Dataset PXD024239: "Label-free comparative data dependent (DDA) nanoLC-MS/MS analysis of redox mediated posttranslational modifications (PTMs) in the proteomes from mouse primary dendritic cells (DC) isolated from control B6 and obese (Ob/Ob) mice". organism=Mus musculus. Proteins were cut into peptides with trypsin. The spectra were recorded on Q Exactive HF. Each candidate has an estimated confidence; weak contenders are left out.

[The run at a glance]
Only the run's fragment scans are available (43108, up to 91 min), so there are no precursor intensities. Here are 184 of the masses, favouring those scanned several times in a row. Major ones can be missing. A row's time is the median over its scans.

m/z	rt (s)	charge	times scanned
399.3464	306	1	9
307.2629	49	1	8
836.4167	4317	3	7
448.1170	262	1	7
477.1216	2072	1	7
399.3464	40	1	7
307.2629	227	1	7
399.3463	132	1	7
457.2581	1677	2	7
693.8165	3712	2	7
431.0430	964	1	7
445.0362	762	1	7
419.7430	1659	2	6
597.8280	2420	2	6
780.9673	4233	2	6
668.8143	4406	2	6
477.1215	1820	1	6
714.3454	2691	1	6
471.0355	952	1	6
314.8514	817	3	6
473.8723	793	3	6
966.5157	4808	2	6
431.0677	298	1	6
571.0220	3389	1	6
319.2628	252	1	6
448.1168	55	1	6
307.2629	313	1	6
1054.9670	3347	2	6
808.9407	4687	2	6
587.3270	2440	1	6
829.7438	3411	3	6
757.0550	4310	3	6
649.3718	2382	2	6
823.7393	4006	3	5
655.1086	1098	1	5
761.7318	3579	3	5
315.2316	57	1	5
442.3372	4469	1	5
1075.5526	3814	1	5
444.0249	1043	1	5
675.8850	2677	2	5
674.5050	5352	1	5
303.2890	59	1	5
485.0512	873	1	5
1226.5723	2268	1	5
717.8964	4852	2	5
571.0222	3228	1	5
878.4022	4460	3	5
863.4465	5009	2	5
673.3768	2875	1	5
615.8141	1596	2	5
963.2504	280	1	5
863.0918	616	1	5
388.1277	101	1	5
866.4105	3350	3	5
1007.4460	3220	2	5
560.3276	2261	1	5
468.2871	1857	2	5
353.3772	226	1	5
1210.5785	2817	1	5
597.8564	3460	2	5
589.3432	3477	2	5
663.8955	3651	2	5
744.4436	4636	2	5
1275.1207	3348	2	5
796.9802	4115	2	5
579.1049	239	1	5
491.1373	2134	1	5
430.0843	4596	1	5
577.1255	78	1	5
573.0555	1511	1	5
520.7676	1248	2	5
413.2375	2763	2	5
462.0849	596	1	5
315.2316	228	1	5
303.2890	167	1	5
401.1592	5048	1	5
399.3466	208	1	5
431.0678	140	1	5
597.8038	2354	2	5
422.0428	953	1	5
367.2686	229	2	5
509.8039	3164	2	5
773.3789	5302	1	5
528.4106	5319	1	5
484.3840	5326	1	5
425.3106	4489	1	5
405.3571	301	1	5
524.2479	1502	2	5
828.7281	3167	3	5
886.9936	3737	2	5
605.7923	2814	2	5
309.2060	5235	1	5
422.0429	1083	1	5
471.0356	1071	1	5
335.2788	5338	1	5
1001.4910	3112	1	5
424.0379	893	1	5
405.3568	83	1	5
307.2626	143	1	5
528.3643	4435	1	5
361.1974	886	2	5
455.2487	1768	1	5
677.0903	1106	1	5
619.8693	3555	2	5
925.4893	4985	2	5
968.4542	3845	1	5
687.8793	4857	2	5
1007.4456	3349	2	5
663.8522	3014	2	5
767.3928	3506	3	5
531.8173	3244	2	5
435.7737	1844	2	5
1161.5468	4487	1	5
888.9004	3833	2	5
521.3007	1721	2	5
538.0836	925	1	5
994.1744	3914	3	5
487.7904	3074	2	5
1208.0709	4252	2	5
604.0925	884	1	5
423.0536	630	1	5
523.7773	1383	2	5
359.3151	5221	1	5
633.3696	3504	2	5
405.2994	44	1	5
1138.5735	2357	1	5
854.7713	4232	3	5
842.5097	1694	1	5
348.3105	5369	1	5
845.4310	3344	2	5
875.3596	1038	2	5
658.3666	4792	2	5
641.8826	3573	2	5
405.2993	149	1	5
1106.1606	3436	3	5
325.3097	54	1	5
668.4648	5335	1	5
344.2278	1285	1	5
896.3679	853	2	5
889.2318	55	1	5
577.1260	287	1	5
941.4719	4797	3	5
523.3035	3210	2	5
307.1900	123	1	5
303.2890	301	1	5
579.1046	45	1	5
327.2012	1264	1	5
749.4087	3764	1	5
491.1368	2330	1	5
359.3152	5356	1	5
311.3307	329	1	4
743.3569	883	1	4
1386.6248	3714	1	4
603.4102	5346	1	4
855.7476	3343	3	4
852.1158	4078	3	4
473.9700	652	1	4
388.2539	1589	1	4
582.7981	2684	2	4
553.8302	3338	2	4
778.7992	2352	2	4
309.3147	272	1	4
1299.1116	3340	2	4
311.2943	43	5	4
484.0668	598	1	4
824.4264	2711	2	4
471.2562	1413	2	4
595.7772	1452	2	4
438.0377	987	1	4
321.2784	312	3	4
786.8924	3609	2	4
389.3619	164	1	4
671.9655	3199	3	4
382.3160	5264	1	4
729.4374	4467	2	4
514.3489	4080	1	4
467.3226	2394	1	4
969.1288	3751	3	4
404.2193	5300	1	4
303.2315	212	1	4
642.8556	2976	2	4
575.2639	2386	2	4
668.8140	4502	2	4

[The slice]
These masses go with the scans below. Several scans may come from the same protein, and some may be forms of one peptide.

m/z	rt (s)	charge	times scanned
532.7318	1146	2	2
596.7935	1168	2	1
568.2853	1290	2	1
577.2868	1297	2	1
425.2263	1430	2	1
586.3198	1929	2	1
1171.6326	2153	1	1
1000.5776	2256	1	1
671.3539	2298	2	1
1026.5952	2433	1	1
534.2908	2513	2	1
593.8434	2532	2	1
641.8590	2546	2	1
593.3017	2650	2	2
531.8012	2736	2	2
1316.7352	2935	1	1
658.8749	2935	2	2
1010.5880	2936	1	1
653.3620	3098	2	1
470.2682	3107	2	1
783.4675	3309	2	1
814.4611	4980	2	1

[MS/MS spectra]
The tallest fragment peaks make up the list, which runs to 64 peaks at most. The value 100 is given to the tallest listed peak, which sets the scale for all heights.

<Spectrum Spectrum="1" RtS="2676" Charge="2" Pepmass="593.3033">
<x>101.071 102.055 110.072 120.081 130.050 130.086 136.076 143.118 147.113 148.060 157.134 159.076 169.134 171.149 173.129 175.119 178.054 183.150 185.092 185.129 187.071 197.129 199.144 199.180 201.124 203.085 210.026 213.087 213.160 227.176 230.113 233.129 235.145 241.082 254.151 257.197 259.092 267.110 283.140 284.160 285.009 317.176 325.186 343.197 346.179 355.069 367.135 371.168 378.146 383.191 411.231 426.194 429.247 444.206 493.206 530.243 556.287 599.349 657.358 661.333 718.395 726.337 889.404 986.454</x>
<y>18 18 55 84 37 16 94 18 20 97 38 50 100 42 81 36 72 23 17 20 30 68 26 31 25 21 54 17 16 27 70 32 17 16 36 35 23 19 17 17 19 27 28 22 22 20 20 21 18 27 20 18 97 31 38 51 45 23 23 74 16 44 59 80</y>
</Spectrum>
First choice: TGAIVDVPVGEE, probable
From: ATP synthase F(1) complex subunit alpha, mitochondrial (Atp5f1a, Q03265)
Fragment ions: 148.060 y1 +E, 530.243 y5, 159.076 b2 +TG, 230.113 b3 +A, 343.197 b4 +I, 130.050 y1-H2O, 259.092 y2-H2O, 325.186 b4-H2O, 102.055 imm(E)

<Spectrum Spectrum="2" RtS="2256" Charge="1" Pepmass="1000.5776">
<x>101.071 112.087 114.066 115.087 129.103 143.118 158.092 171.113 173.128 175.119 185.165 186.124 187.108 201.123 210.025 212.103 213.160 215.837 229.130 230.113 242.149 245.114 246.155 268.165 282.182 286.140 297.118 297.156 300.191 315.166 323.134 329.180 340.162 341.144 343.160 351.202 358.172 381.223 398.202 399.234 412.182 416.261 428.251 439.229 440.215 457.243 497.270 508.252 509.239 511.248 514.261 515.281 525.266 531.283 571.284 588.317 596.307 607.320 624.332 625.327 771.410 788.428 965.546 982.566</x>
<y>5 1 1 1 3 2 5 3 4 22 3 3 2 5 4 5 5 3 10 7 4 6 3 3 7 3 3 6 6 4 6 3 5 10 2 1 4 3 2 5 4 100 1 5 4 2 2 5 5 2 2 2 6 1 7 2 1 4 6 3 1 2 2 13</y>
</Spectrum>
First choice: VLSIGDGIAR, confident
From: ATP synthase F(1) complex subunit alpha, mitochondrial (Atp5f1a, Q03265)
Fragment ions: 175.119 y1 +R, 246.155 y2 +A, 416.261 y4 +GI, 531.283 y5 +D, 588.317 y6 +G, 788.428 y8 +SI, 213.160 b2 +VL, 300.191 b3 +S, 514.261 y5-NH3, 571.284 y6-NH3, 771.410 y8-NH3, 624.332 b7-H2O, 185.165 a2, 982.566 parent-H2O, 143.118 int IG-CO, 171.113 int IG, 173.128 int LS-CO, 201.123 int LS, 242.149 int GIA, 286.140 int IGD, 343.160 int IGDG, 112.087 imm(R-NH3)

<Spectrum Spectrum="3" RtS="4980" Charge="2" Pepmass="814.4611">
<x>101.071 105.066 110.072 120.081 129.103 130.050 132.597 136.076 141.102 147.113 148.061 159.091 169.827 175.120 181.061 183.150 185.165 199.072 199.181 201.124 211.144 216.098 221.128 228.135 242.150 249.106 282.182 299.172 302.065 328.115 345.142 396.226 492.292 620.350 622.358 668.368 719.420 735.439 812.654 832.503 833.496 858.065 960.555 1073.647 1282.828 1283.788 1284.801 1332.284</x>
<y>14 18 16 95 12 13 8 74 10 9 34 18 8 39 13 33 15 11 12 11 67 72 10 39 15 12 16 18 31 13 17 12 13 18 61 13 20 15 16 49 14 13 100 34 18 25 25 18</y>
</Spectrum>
First choice: SQEPLIQLVQAFVR, confident
From: Nucleoporin NUP188 (Nup188, Q6ZQH8)
Fragment ions: 175.120 y1 +R, 492.292 y4 +AFV, 620.350 y5 +Q, 719.420 y6 +V, 832.503 y7 +L, 960.555 y8 +Q, 1073.647 y9 +I, 1283.788 y11 +PL, 216.098 b2 +SQ, 345.142 b3 +E, 668.368 b6 +PLI, 199.072 b2-NH3, 328.115 b3-NH3, 183.150 int PL-CO, 211.144 int PL, 228.135 int VQ, 242.150 int IQ, 299.172 int VQA, 101.071 imm(Q), 120.081 imm(F), 1284.801 y11 isotope

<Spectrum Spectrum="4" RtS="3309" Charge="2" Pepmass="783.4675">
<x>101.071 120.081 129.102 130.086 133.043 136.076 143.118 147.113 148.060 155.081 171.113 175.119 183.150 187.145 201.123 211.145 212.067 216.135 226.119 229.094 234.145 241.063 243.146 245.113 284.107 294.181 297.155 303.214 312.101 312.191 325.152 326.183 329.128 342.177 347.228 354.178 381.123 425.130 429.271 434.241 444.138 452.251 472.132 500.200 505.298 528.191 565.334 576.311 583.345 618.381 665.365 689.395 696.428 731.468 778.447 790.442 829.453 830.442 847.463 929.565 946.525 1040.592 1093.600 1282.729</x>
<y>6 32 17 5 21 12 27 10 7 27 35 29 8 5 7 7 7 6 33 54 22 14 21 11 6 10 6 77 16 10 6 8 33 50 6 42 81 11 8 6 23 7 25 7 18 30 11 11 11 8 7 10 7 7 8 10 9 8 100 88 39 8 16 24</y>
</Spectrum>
First choice: AVLPGAQPTLISAISK, confident
From: Fatty acid synthase (Fasn, P19096)
Fragment ions: 147.113 y1 +K, 234.145 y2 +S, 347.228 y3 +I, 505.298 y5 +SA, 618.381 y6 +I, 731.468 y7 +L, 929.565 y9 +PT, 1282.729 y13, 171.113 b2 +AV, 129.102 y1-H2O, 130.086 y1-NH3, 216.135 y2-H2O, 1040.592 y10-NH3, 143.118 a2, 226.119 int PGA, 294.181 int PTL-H2O, 297.155 int AQP, 312.191 int PTL, 354.178 int PGAQ, 583.345 int PTLISA, 101.071 imm(Q)

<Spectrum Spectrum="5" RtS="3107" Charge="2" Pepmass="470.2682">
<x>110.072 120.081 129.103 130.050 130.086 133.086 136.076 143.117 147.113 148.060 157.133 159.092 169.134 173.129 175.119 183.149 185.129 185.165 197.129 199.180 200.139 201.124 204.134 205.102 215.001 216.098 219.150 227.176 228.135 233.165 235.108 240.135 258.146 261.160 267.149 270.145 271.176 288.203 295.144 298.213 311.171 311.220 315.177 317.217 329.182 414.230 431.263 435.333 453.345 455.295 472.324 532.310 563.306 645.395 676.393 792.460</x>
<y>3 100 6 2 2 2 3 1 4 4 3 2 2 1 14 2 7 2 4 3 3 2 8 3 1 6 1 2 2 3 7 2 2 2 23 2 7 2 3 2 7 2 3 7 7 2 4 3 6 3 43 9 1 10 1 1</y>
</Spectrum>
First choice: FFLTNLGK, confident
From: Fatty acid synthase (Fasn, P19096)
Fragment ions: 147.113 y1 +K, 204.134 y2 +G, 317.217 y3 +L, 431.263 y4 +N, 532.310 y5 +T, 645.395 y6 +L, 792.460 y7 +F, 295.144 b2 +FF, 129.103 y1-H2O, 130.086 y1-NH3, 414.230 y4-NH3, 258.146 y5-NH3 2+, 267.149 a2, 200.139 int NL-CO, 216.098 int TN, 228.135 int NL, 233.165 int FL-CO, 261.160 int FL, 311.171 int LTN-H2O, 329.182 int LTN, 120.081 imm(F)

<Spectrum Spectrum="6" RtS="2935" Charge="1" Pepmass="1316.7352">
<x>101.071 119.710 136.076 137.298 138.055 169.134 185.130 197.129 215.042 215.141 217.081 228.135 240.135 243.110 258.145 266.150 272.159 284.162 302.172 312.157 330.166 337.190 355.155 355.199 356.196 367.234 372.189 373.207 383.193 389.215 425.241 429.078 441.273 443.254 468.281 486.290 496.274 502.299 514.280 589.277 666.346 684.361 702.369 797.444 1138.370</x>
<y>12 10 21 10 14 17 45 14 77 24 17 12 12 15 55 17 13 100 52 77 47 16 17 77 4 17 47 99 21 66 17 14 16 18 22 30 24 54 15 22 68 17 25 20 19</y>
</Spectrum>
First choice: TSIAIDTIINQK, probable
From: ATP synthase F(1) complex subunit alpha, mitochondrial (Atp5f1a, Q03265)
Fragment ions: 389.215 y3 +NQK, 502.299 y4 +I, 302.172 b3 +TSI, 373.207 b4 +A, 486.290 b5 +I, 702.369 b7 +DT, 684.361 b7-H2O, 797.444 b8-H2O, 272.159 int SIA, 312.157 int IDT-H2O, 330.166 int IDT, 356.196 int INQ, 443.254 int IDTI, 101.071 imm(Q)

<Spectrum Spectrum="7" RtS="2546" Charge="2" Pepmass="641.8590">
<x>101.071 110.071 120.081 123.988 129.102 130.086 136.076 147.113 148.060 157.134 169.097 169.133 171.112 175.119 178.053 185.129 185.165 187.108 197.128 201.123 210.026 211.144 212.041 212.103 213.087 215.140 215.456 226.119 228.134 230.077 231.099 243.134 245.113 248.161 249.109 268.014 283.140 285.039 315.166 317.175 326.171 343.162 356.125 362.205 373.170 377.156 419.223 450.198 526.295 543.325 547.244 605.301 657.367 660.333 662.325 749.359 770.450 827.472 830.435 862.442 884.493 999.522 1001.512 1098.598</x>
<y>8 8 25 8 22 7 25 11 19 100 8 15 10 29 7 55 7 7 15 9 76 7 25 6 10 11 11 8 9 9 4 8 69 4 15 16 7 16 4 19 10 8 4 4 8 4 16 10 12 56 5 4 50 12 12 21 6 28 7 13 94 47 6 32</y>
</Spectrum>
First choice: AIVDGGINPASLR, confident
From: Fatty acid synthase (Fasn, P19096)
Fragment ions: 175.119 y1 +R, 543.325 y5, 657.367 y6 +N, 770.450 y7 +I, 827.472 y8 +G, 884.493 y9 +G, 999.522 y10 +D, 1098.598 y11 +V, 185.129 b2 +AI, 526.295 y5-NH3, 157.134 a2, 169.097 int PA, 171.112 int GI, 201.123 int SL, 212.103 int NP, 228.134 int IN, 230.077 int DGG, 283.140 int NPA, 343.162 int DGGI

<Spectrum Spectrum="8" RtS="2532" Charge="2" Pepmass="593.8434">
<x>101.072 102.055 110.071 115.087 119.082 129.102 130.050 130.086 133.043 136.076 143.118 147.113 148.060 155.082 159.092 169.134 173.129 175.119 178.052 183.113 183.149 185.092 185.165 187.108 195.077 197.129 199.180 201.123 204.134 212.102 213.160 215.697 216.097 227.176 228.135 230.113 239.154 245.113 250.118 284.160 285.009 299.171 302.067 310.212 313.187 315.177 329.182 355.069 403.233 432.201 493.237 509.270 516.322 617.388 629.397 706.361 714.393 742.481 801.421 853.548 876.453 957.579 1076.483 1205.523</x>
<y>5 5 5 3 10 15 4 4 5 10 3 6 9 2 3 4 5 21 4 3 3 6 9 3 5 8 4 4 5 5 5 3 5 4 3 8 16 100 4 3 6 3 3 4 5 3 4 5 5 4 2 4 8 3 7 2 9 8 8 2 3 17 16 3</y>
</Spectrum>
First choice: TQSQLLIIDR, confident
From: Syntaxin-binding protein 3 (Stxbp3, Q60770)
Fragment ions: 175.119 y1 +R, 403.233 y3 +ID, 516.322 y4 +I, 629.397 y5 +L, 742.481 y6 +L, 957.579 y8 +SQ, 230.113 b2 +TQ, 212.102 b2-H2O, 101.072 imm(Q)

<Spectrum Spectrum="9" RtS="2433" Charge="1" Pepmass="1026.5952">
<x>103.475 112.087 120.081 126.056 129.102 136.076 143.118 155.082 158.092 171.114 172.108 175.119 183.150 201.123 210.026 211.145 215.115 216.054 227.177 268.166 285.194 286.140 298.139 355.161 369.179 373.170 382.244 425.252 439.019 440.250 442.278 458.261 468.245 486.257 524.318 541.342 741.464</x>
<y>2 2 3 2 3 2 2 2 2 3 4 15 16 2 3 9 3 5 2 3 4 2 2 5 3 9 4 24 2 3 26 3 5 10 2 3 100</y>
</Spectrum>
First choice: AVDSLVPIGR, confident
From: ATP synthase F(1) complex subunit alpha, mitochondrial (Atp5f1a, Q03265)
Fragment ions: 175.119 y1 +R, 442.278 y4 +PIG, 541.342 y5 +V, 741.464 y7 +SL, 171.114 b2 +AV, 286.140 b3 +D, 373.170 b4 +S, 486.257 b5 +L, 524.318 y5-NH3, 468.245 b5-H2O, 143.118 a2, 458.261 a5, 183.150 int PI-CO, 201.123 int SL, 211.145 int PI, 268.166 int PIG, 112.087 imm(R-NH3)

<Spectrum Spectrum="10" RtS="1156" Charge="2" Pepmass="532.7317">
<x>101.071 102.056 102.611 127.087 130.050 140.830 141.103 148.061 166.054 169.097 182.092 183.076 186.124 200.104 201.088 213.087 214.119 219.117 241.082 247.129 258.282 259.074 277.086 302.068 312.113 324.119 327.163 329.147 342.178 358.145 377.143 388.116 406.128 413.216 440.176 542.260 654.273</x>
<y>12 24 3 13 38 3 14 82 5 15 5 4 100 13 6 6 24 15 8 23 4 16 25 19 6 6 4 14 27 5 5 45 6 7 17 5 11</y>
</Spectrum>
First choice: NVQAEEM[Oxidation]VE, confident
From: ATP synthase F(1) complex subunit alpha, mitochondrial (Atp5f1a, Q03265)
Fragment ions: 148.061 y1 +E, 247.129 y2 +V, 214.119 b2 +NV, 342.178 b3 +Q, 413.216 b4 +A, 542.260 b5 +E, 130.050 y1-H2O, 654.273 b6-NH3, 186.124 a2, 183.076 int AE-H2O, 200.104 int QA, 201.088 int AE, 259.074 int EM[Oxidation]-H2O, 277.086 int EM[Oxidation], 329.147 int QAE, 388.116 int EEM[Oxidation]-H2O, 406.128 int EEM[Oxidation], 101.071 imm(Q), 102.056 imm(E)

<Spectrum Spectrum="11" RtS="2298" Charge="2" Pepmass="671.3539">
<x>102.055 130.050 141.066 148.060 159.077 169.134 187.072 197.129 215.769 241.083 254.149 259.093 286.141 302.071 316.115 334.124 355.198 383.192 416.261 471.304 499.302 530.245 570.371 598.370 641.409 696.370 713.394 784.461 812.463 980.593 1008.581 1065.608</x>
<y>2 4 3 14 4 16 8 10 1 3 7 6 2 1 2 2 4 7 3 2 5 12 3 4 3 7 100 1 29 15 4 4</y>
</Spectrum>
Compared with scan 1, this peptide measures about 156.10 Da heavier. The peaks in common include that scan's y1 and y5. Moved by the same mass: that scan's b4 to 499.302 (b5 here).
First choice: RTGAIVDVPVGEE, confident
From: ATP synthase F(1) complex subunit alpha, mitochondrial (Atp5f1a, Q03265)
Fragment ions: 148.060 y1 +E, 334.124 y3 +GE, 530.245 y5 +PV, 499.302 b5, 598.370 b6 +V, 713.394 b7 +D, 812.463 b8 +V, 1008.581 b10 +PV, 1065.608 b11 +G, 130.050 y1-H2O, 259.093 y2-H2O, 316.115 y3-H2O, 696.370 b7-NH3, 471.304 a5, 570.371 a6, 980.593 a10, 141.066 int TG-H2O, 159.077 int TG, 169.134 int VP-CO, 187.072 int GE, 197.129 int VP, 254.149 int PVG, 286.141 int VGE, 383.192 int PVGE, 102.055 imm(E)

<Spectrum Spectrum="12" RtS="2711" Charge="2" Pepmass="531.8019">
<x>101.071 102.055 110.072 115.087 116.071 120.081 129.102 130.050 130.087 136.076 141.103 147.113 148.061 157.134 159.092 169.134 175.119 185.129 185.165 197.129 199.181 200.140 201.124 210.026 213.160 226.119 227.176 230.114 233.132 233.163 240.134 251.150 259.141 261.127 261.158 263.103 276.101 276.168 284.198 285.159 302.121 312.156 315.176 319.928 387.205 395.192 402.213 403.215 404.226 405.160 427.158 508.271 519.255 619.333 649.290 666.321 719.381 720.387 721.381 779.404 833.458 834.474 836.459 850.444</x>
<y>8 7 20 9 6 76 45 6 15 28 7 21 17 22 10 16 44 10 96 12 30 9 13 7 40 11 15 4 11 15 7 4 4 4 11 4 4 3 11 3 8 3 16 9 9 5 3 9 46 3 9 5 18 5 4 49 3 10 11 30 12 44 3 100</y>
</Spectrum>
First choice: VIALFDQTR, confident
From: Nucleoporin NUP188 (Nup188, Q6ZQH8)
Fragment ions: 175.119 y1 +R, 276.168 y2 +T, 404.226 y3 +Q, 519.255 y4 +D, 666.321 y5 +F, 779.404 y6 +L, 850.444 y7 +A, 213.160 b2 +VI, 284.198 b3 +A, 259.141 y2-NH3, 387.205 y3-NH3, 649.290 y5-NH3, 185.165 a2, 157.134 int IA-CO, 185.129 int IA, 230.114 int QT, 263.103 int FD, 101.071 imm(Q), 120.081 imm(F)

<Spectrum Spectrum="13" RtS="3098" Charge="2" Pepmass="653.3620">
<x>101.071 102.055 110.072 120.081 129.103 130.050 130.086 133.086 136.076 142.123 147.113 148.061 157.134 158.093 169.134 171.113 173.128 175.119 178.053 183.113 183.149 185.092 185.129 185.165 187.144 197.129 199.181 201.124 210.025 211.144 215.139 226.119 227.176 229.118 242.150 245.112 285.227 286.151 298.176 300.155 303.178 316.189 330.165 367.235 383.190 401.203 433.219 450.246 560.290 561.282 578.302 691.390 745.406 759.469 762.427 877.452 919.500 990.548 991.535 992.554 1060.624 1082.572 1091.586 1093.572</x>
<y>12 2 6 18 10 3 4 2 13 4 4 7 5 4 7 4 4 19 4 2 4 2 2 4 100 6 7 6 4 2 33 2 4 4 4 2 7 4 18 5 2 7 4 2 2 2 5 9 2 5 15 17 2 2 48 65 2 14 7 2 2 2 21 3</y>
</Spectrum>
First choice: TLTIDAIQFQR, confident
From: Carnitine O-palmitoyltransferase 2, mitochondrial (Cpt2, P52825)
Fragment ions: 175.119 y1 +R, 303.178 y2 +Q, 450.246 y3 +F, 578.302 y4 +Q, 691.390 y5 +I, 762.427 y6 +A, 877.452 y7 +D, 1091.586 y9 +TI, 215.139 b2 +TL, 316.189 b3 +T, 158.093 y1-NH3, 286.151 y2-NH3, 433.219 y3-NH3, 561.282 y4-NH3, 745.406 y6-NH3, 197.129 b2-H2O, 298.176 b3-H2O, 187.144 a2, 157.134 int AI-CO, 185.129 int AI, 201.124 int ID-CO, 229.118 int ID, 242.150 int IQ, 300.155 int IDA, 330.165 int TID, 401.203 int TIDA, 101.071 imm(Q), 120.081 imm(F)

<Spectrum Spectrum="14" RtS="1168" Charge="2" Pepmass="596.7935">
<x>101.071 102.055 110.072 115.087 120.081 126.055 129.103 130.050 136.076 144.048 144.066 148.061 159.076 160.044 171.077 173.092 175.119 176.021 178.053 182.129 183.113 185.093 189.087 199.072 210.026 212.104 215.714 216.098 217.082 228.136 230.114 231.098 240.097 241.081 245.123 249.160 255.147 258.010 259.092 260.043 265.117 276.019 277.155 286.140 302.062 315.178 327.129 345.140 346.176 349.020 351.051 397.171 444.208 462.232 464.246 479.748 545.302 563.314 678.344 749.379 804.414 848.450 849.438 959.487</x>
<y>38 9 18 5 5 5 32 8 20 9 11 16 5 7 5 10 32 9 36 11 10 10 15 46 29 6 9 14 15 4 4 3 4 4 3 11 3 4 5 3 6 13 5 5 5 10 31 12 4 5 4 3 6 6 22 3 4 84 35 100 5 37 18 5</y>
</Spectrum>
First choice: DTQVADVTTSR, confident
From: Fatty acid synthase (Fasn, P19096)
Fragment ions: 175.119 y1 +R, 464.246 y4 +TTS, 563.314 y5 +V, 678.344 y6 +D, 749.379 y7 +A, 848.450 y8 +V, 217.082 b2 +DT, 345.140 b3 +Q, 444.208 b4 +V, 245.123 y2-NH3, 346.176 y3-NH3, 545.302 y5-H2O, 959.487 y9-NH3, 479.748 y9-H2O 2+, 199.072 b2-H2O, 327.129 b3-H2O, 189.087 a2, 212.104 int TQ-H2O, 228.136 int QV, 230.114 int TQ, 286.140 int VAD, 101.071 imm(Q)

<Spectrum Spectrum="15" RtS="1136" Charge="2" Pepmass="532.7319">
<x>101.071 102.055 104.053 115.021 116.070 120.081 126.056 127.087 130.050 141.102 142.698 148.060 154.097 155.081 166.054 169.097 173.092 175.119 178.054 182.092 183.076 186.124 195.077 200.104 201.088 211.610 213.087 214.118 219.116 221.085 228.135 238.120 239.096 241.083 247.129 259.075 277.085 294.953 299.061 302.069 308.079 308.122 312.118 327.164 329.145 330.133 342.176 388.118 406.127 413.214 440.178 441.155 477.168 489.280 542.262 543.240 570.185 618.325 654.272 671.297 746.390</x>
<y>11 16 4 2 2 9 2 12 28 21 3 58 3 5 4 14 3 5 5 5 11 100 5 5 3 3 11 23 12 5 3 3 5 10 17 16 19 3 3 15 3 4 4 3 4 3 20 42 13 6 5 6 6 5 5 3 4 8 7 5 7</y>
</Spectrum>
Same precursor as scan 10 and at about the same time. Shared peaks include that scan's b2, b3, b4, b5, y1 and y2.
First choice: NVQAEEM[Oxidation]VE, confident
From: ATP synthase F(1) complex subunit alpha, mitochondrial (Atp5f1a, Q03265)
Fragment ions: 148.060 y1 +E, 247.129 y2 +V, 214.118 b2 +NV, 342.176 b3 +Q, 413.214 b4 +A, 542.262 b5 +E, 671.297 b6 +E, 130.050 y1-H2O, 654.272 b6-NH3, 186.124 a2, 173.092 int AE-CO, 183.076 int AE-H2O, 200.104 int QA, 201.088 int AE, 228.135 int VQ, 259.075 int EM[Oxidation]-H2O, 277.085 int EM[Oxidation], 329.145 int QAE, 388.118 int EEM[Oxidation]-H2O, 406.127 int EEM[Oxidation], 477.168 int AEEM[Oxidation], 101.071 imm(Q), 102.055 imm(E), 104.053 imm(M)

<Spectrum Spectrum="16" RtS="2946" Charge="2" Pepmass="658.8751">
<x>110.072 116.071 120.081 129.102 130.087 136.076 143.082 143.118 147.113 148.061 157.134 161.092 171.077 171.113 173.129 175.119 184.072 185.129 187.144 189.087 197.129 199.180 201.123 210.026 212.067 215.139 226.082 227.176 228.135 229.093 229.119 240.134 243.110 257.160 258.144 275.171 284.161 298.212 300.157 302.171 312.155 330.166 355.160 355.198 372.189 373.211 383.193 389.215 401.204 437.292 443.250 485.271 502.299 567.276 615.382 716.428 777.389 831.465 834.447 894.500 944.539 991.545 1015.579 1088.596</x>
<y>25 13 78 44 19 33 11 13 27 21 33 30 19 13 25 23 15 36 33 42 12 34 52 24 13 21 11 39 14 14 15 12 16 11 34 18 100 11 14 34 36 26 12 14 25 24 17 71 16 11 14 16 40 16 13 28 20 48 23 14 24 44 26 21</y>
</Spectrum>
The same neutral mass as scan 6, at another charge and at about the same time. Recurring here: that scan's b3, b4, y3 and y4.
First choice: TSIAIDTIINQK, confident
From: ATP synthase F(1) complex subunit alpha, mitochondrial (Atp5f1a, Q03265)
Fragment ions: 147.113 y1 +K, 275.171 y2 +Q, 389.215 y3 +N, 502.299 y4 +I, 615.382 y5 +I, 716.428 y6 +T, 831.465 y7 +D, 944.539 y8 +I, 1015.579 y9 +A, 189.087 b2 +TS, 302.171 b3 +I, 373.211 b4 +A, 129.102 y1-H2O, 130.087 y1-NH3, 257.160 y2-H2O, 258.144 y2-NH3, 372.189 y3-NH3, 485.271 y4-NH3, 171.077 b2-H2O, 284.161 b3-H2O, 355.198 b4-H2O, 161.092 a2, 298.212 int IAI, 300.157 int AID, 312.155 int IDT-H2O, 330.166 int IDT, 401.204 int AIDT, 443.250 int IDTI

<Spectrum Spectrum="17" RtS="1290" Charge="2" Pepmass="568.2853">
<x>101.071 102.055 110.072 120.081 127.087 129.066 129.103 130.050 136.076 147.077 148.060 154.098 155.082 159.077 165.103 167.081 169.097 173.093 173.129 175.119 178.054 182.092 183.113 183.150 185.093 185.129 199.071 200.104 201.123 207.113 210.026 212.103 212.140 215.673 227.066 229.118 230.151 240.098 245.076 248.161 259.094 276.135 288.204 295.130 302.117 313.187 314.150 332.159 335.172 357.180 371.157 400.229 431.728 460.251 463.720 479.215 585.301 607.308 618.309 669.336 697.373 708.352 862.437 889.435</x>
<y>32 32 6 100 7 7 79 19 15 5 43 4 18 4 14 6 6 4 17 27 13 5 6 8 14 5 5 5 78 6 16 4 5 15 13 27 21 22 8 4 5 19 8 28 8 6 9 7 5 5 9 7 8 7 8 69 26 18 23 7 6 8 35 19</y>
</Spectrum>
First choice: VEQATKPSFE, confident
From: RNA-binding motif protein, X chromosome (Rbmx, Q9WV02) (or a close relative)
Fragment ions: 148.060 y1 +E, 295.130 y2 +F, 479.215 y4 +PS, 607.308 y5 +K, 708.352 y6 +T, 229.118 b2 +VE, 357.180 b3 +Q, 130.050 y1-H2O, 889.435 y8-H2O, 201.123 a2, 313.187 int KPS, 314.150 int PSF-H2O, 332.159 int PSF, 101.071 imm(Q), 102.055 imm(E), 120.081 imm(F)

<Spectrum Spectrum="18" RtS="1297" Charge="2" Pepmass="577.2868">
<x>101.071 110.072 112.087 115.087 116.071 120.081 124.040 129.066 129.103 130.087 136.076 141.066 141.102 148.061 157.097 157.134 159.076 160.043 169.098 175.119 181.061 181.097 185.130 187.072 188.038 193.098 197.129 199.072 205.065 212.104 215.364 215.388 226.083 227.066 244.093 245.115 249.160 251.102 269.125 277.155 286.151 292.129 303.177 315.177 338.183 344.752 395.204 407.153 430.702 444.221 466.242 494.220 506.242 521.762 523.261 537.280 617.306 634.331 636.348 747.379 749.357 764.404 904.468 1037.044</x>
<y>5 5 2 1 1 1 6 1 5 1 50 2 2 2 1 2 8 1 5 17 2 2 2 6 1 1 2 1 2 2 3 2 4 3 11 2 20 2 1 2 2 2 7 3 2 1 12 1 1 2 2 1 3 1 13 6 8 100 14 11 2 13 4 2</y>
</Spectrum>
First choice: LYQDPAYQR, confident
From: Carnitine O-palmitoyltransferase 2, mitochondrial (Cpt2, P52825)
Fragment ions: 175.119 y1 +R, 303.177 y2 +Q, 466.242 y3 +Y, 537.280 y4 +A, 634.331 y5 +P, 749.357 y6 +D, 277.155 b2 +LY, 286.151 y2-NH3, 617.306 y5-NH3, 430.702 y7-NH3 2+, 249.160 a2, 141.102 int PA-CO, 169.098 int PA, 244.093 int QD, 292.129 int YQ, 407.153 int YQD, 101.071 imm(Q), 112.087 imm(R-NH3), 136.076 imm(Y)

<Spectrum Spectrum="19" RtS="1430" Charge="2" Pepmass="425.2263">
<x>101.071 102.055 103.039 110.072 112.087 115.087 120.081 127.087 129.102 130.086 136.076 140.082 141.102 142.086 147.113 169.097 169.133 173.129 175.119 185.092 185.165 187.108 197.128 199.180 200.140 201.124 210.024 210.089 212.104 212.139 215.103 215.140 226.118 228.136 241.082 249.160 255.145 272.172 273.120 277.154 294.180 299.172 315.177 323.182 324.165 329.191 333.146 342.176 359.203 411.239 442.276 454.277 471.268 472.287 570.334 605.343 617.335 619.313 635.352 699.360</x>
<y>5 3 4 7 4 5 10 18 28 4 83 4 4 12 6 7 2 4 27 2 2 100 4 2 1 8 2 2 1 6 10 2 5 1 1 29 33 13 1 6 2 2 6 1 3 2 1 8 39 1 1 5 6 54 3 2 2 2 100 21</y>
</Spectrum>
First choice: DVYLSPR, confident
From: RNA-binding motif protein, X chromosome (Rbmx, Q9WV02) (or a close relative)
Fragment ions: 175.119 y1 +R, 272.172 y2 +P, 359.203 y3 +S, 472.287 y4 +L, 635.352 y5 +Y, 215.103 b2 +DV, 255.145 y2-NH3, 342.176 y3-NH3, 454.277 y4-H2O, 228.136 y4-NH3 2+, 617.335 y5-H2O, 187.108 a2, 173.129 int LS-CO, 185.092 int SP, 201.124 int LS, 249.160 int YL-CO, 277.154 int YL, 112.087 imm(R-NH3), 136.076 imm(Y)

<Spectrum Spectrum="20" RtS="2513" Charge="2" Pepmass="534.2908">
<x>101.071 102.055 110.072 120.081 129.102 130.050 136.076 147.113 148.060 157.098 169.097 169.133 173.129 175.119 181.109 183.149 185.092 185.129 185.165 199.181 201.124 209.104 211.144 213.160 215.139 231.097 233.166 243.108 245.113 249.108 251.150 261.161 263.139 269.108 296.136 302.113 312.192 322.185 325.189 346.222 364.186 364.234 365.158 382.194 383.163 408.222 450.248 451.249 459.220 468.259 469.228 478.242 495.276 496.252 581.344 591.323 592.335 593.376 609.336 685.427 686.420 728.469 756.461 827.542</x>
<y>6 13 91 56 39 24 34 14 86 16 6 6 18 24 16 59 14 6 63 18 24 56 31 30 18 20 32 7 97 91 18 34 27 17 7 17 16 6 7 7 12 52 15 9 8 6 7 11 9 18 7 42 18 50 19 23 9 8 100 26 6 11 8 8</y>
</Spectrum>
First choice: HASSILPITE, confident
From: Lamina-associated polypeptide 2, isoforms beta/delta/epsilon/gamma (Tmpo, Q61029)
Fragment ions: 148.060 y1 +E, 249.108 y2 +T, 209.104 b2 +HA, 296.136 b3 +S, 383.163 b4 +S, 496.252 b5 +I, 609.336 b6 +L, 130.050 y1-H2O, 231.097 y2-H2O, 365.158 b4-H2O, 478.242 b5-H2O, 591.323 b6-H2O, 181.109 a2, 468.259 a5, 581.344 a6, 312.192 int PIT, 102.055 imm(E), 110.072 imm(H)

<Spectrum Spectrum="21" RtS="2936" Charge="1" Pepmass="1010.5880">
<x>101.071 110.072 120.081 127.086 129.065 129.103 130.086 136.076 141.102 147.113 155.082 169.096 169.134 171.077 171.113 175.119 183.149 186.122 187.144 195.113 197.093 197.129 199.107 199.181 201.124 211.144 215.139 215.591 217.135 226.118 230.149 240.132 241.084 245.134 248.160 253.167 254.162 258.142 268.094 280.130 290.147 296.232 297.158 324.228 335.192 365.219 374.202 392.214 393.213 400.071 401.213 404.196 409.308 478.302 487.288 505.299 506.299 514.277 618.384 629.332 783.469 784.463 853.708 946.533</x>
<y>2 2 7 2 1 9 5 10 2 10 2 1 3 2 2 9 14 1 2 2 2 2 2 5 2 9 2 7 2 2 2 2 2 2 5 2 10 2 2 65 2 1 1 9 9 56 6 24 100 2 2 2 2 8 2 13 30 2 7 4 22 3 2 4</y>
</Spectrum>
First choice: [Gln->pyro-Glu]-QAPLLIGSTK, confident
From: Fatty acid synthase (Fasn, P19096)
Fragment ions: 147.113 y1 +K, 248.160 y2 +T, 335.192 y3 +S, 392.214 y4 +G, 505.299 y5 +I, 618.384 y6 +L, 280.130 b3 +[Gln->pyro-Glu]-QAP, 393.213 b4 +L, 506.299 b5 +L, 129.103 y1-H2O, 230.149 y2-H2O, 374.202 y4-H2O, 487.288 y5-H2O, 155.082 a2, 365.219 a4, 478.302 a5, 141.102 int AP-CO, 169.096 int AP, 171.113 int IG, 183.149 int PL-CO, 211.144 int PL, 240.132 int IGS-H2O, 258.142 int IGS, 324.228 int PLL, 101.071 imm(Q)

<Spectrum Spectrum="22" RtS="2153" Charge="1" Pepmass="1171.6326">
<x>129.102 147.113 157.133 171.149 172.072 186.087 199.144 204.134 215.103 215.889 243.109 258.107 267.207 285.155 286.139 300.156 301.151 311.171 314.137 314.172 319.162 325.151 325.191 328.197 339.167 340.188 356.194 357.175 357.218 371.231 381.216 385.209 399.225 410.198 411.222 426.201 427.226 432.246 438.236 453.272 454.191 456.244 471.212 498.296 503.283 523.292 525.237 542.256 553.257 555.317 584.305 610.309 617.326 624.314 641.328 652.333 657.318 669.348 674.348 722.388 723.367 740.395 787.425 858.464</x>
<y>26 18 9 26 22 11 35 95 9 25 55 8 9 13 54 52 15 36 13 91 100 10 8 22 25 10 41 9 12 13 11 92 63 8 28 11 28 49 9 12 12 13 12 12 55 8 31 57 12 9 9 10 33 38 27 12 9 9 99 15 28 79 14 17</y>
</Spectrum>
First choice: VVDALGNAIDGK, confident
From: ATP synthase F(1) complex subunit alpha, mitochondrial (Atp5f1a, Q03265)
Fragment ions: 147.113 y1 +K, 204.134 y2 +G, 319.162 y3 +D, 432.246 y4 +I, 503.283 y5 +A, 617.326 y6 +N, 674.348 y7 +G, 787.425 y8 +L, 858.464 y9 +A, 199.144 b2 +VV, 314.172 b3 +D, 385.209 b4 +A, 498.296 b5 +L, 555.317 b6 +G, 740.395 b8 +NA, 129.102 y1-H2O, 301.151 y3-H2O, 657.318 y7-NH3, 652.333 b7-NH3, 722.388 b8-H2O, 723.367 b8-NH3, 171.149 a2, 172.072 int GN, 186.087 int NA, 215.103 int VD, 243.109 int GNA, 285.155 int LGN, 286.139 int VDA, 300.156 int DAL, 356.194 int ALGN, 357.175 int DALG, 399.225 int VDAL

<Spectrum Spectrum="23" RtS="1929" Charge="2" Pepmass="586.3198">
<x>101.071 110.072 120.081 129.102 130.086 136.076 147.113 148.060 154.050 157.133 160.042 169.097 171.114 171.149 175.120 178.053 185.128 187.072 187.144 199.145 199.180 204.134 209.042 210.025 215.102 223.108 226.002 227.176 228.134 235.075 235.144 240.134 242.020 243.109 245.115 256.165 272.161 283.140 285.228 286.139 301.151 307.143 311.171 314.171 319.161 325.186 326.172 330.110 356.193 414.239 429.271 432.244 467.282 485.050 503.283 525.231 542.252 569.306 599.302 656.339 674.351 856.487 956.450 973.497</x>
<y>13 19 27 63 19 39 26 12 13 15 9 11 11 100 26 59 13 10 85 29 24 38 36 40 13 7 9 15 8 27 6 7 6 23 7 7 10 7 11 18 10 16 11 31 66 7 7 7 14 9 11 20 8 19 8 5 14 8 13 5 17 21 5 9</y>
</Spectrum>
Same neutral mass as scan 22, in a different charge state, but 4 min earlier. Recurring here: that scan's b2, b3, y1, y2, y3, y4, y5 and y7.
First choice: VVDALGNAIDGK, confident
From: ATP synthase F(1) complex subunit alpha, mitochondrial (Atp5f1a, Q03265)
Fragment ions: 147.113 y1 +K, 204.134 y2 +G, 319.161 y3 +D, 432.244 y4 +I, 503.283 y5 +A, 674.351 y7 +GN, 973.497 y10 +DAL, 199.145 b2 +VV, 314.171 b3 +D, 129.102 y1-H2O, 130.086 y1-NH3, 301.151 y3-H2O, 414.239 y4-H2O, 656.339 y7-H2O, 171.149 a2, 243.109 int GNA, 286.139 int VDA, 356.193 int ALGN

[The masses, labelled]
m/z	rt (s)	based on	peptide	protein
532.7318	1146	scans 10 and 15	NVQAEEM[Oxidation]VE	Atp5f1a
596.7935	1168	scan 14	DTQVADVTTSR	Fasn
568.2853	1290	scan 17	VEQATKPSFE	Rbmx (or a close relative)
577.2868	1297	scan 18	LYQDPAYQR	Cpt2
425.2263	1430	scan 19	DVYLSPR	Rbmx (or a close relative)
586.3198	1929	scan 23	VVDALGNAIDGK	Atp5f1a
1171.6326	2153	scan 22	VVDALGNAIDGK	Atp5f1a
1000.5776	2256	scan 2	VLSIGDGIAR	Atp5f1a
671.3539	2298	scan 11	RTGAIVDVPVGEE	Atp5f1a
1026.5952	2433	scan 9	AVDSLVPIGR	Atp5f1a
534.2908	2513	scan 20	HASSILPITE	Tmpo
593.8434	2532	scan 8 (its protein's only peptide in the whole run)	TQSQLLIIDR	Stxbp3 (rests on one peptide)
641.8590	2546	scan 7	AIVDGGINPASLR	Fasn
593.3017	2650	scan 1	TGAIVDVPVGEE	Atp5f1a
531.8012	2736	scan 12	VIALFDQTR	Nup188
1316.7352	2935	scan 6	TSIAIDTIINQK	Atp5f1a
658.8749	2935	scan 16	TSIAIDTIINQK	Atp5f1a
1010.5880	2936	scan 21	[Gln->pyro-Glu]-QAPLLIGSTK	Fasn
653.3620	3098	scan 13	TLTIDAIQFQR	Cpt2
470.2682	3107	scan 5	FFLTNLGK	Fasn
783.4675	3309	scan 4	AVLPGAQPTLISAISK	Fasn
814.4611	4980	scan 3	SQEPLIQLVQAFVR	Nup188

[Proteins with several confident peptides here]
- Scans 1, 2, 6, 9, 10, 11, 15, 16, 22 and 23: 7 peptides of ATP synthase F(1) complex subunit alpha, mitochondrial (Atp5f1a, Q03265). These scans cover residues 74-83, 89-97, 133-145, 150-161, 195-204 and 219-230 of its 553 residues.
- Scans 3 and 12: 2 peptides of Nucleoporin NUP188 (Nup188, Q6ZQH8). These scans cover residues 1242-1250 and 1742-1755 of its 1759 residues.
- Scans 4, 5, 7, 14 and 21: 5 peptides of Fatty acid synthase (Fasn, P19096). These scans cover residues 89-101, 317-326, 795-802, 1073-1083 and 1856-1871 of its 2504 residues.
- Scans 13 and 18: 2 peptides of Carnitine O-palmitoyltransferase 2, mitochondrial (Cpt2, P52825). These scans cover residues 440-450 and 573-581 of its 658 residues.
- Scans 17 and 19: 2 peptides of RNA-binding motif protein, X chromosome (Rbmx, Q9WV02). These scans cover residues 81-90 and 204-210 of its 391 residues. Each could also come from a close relative.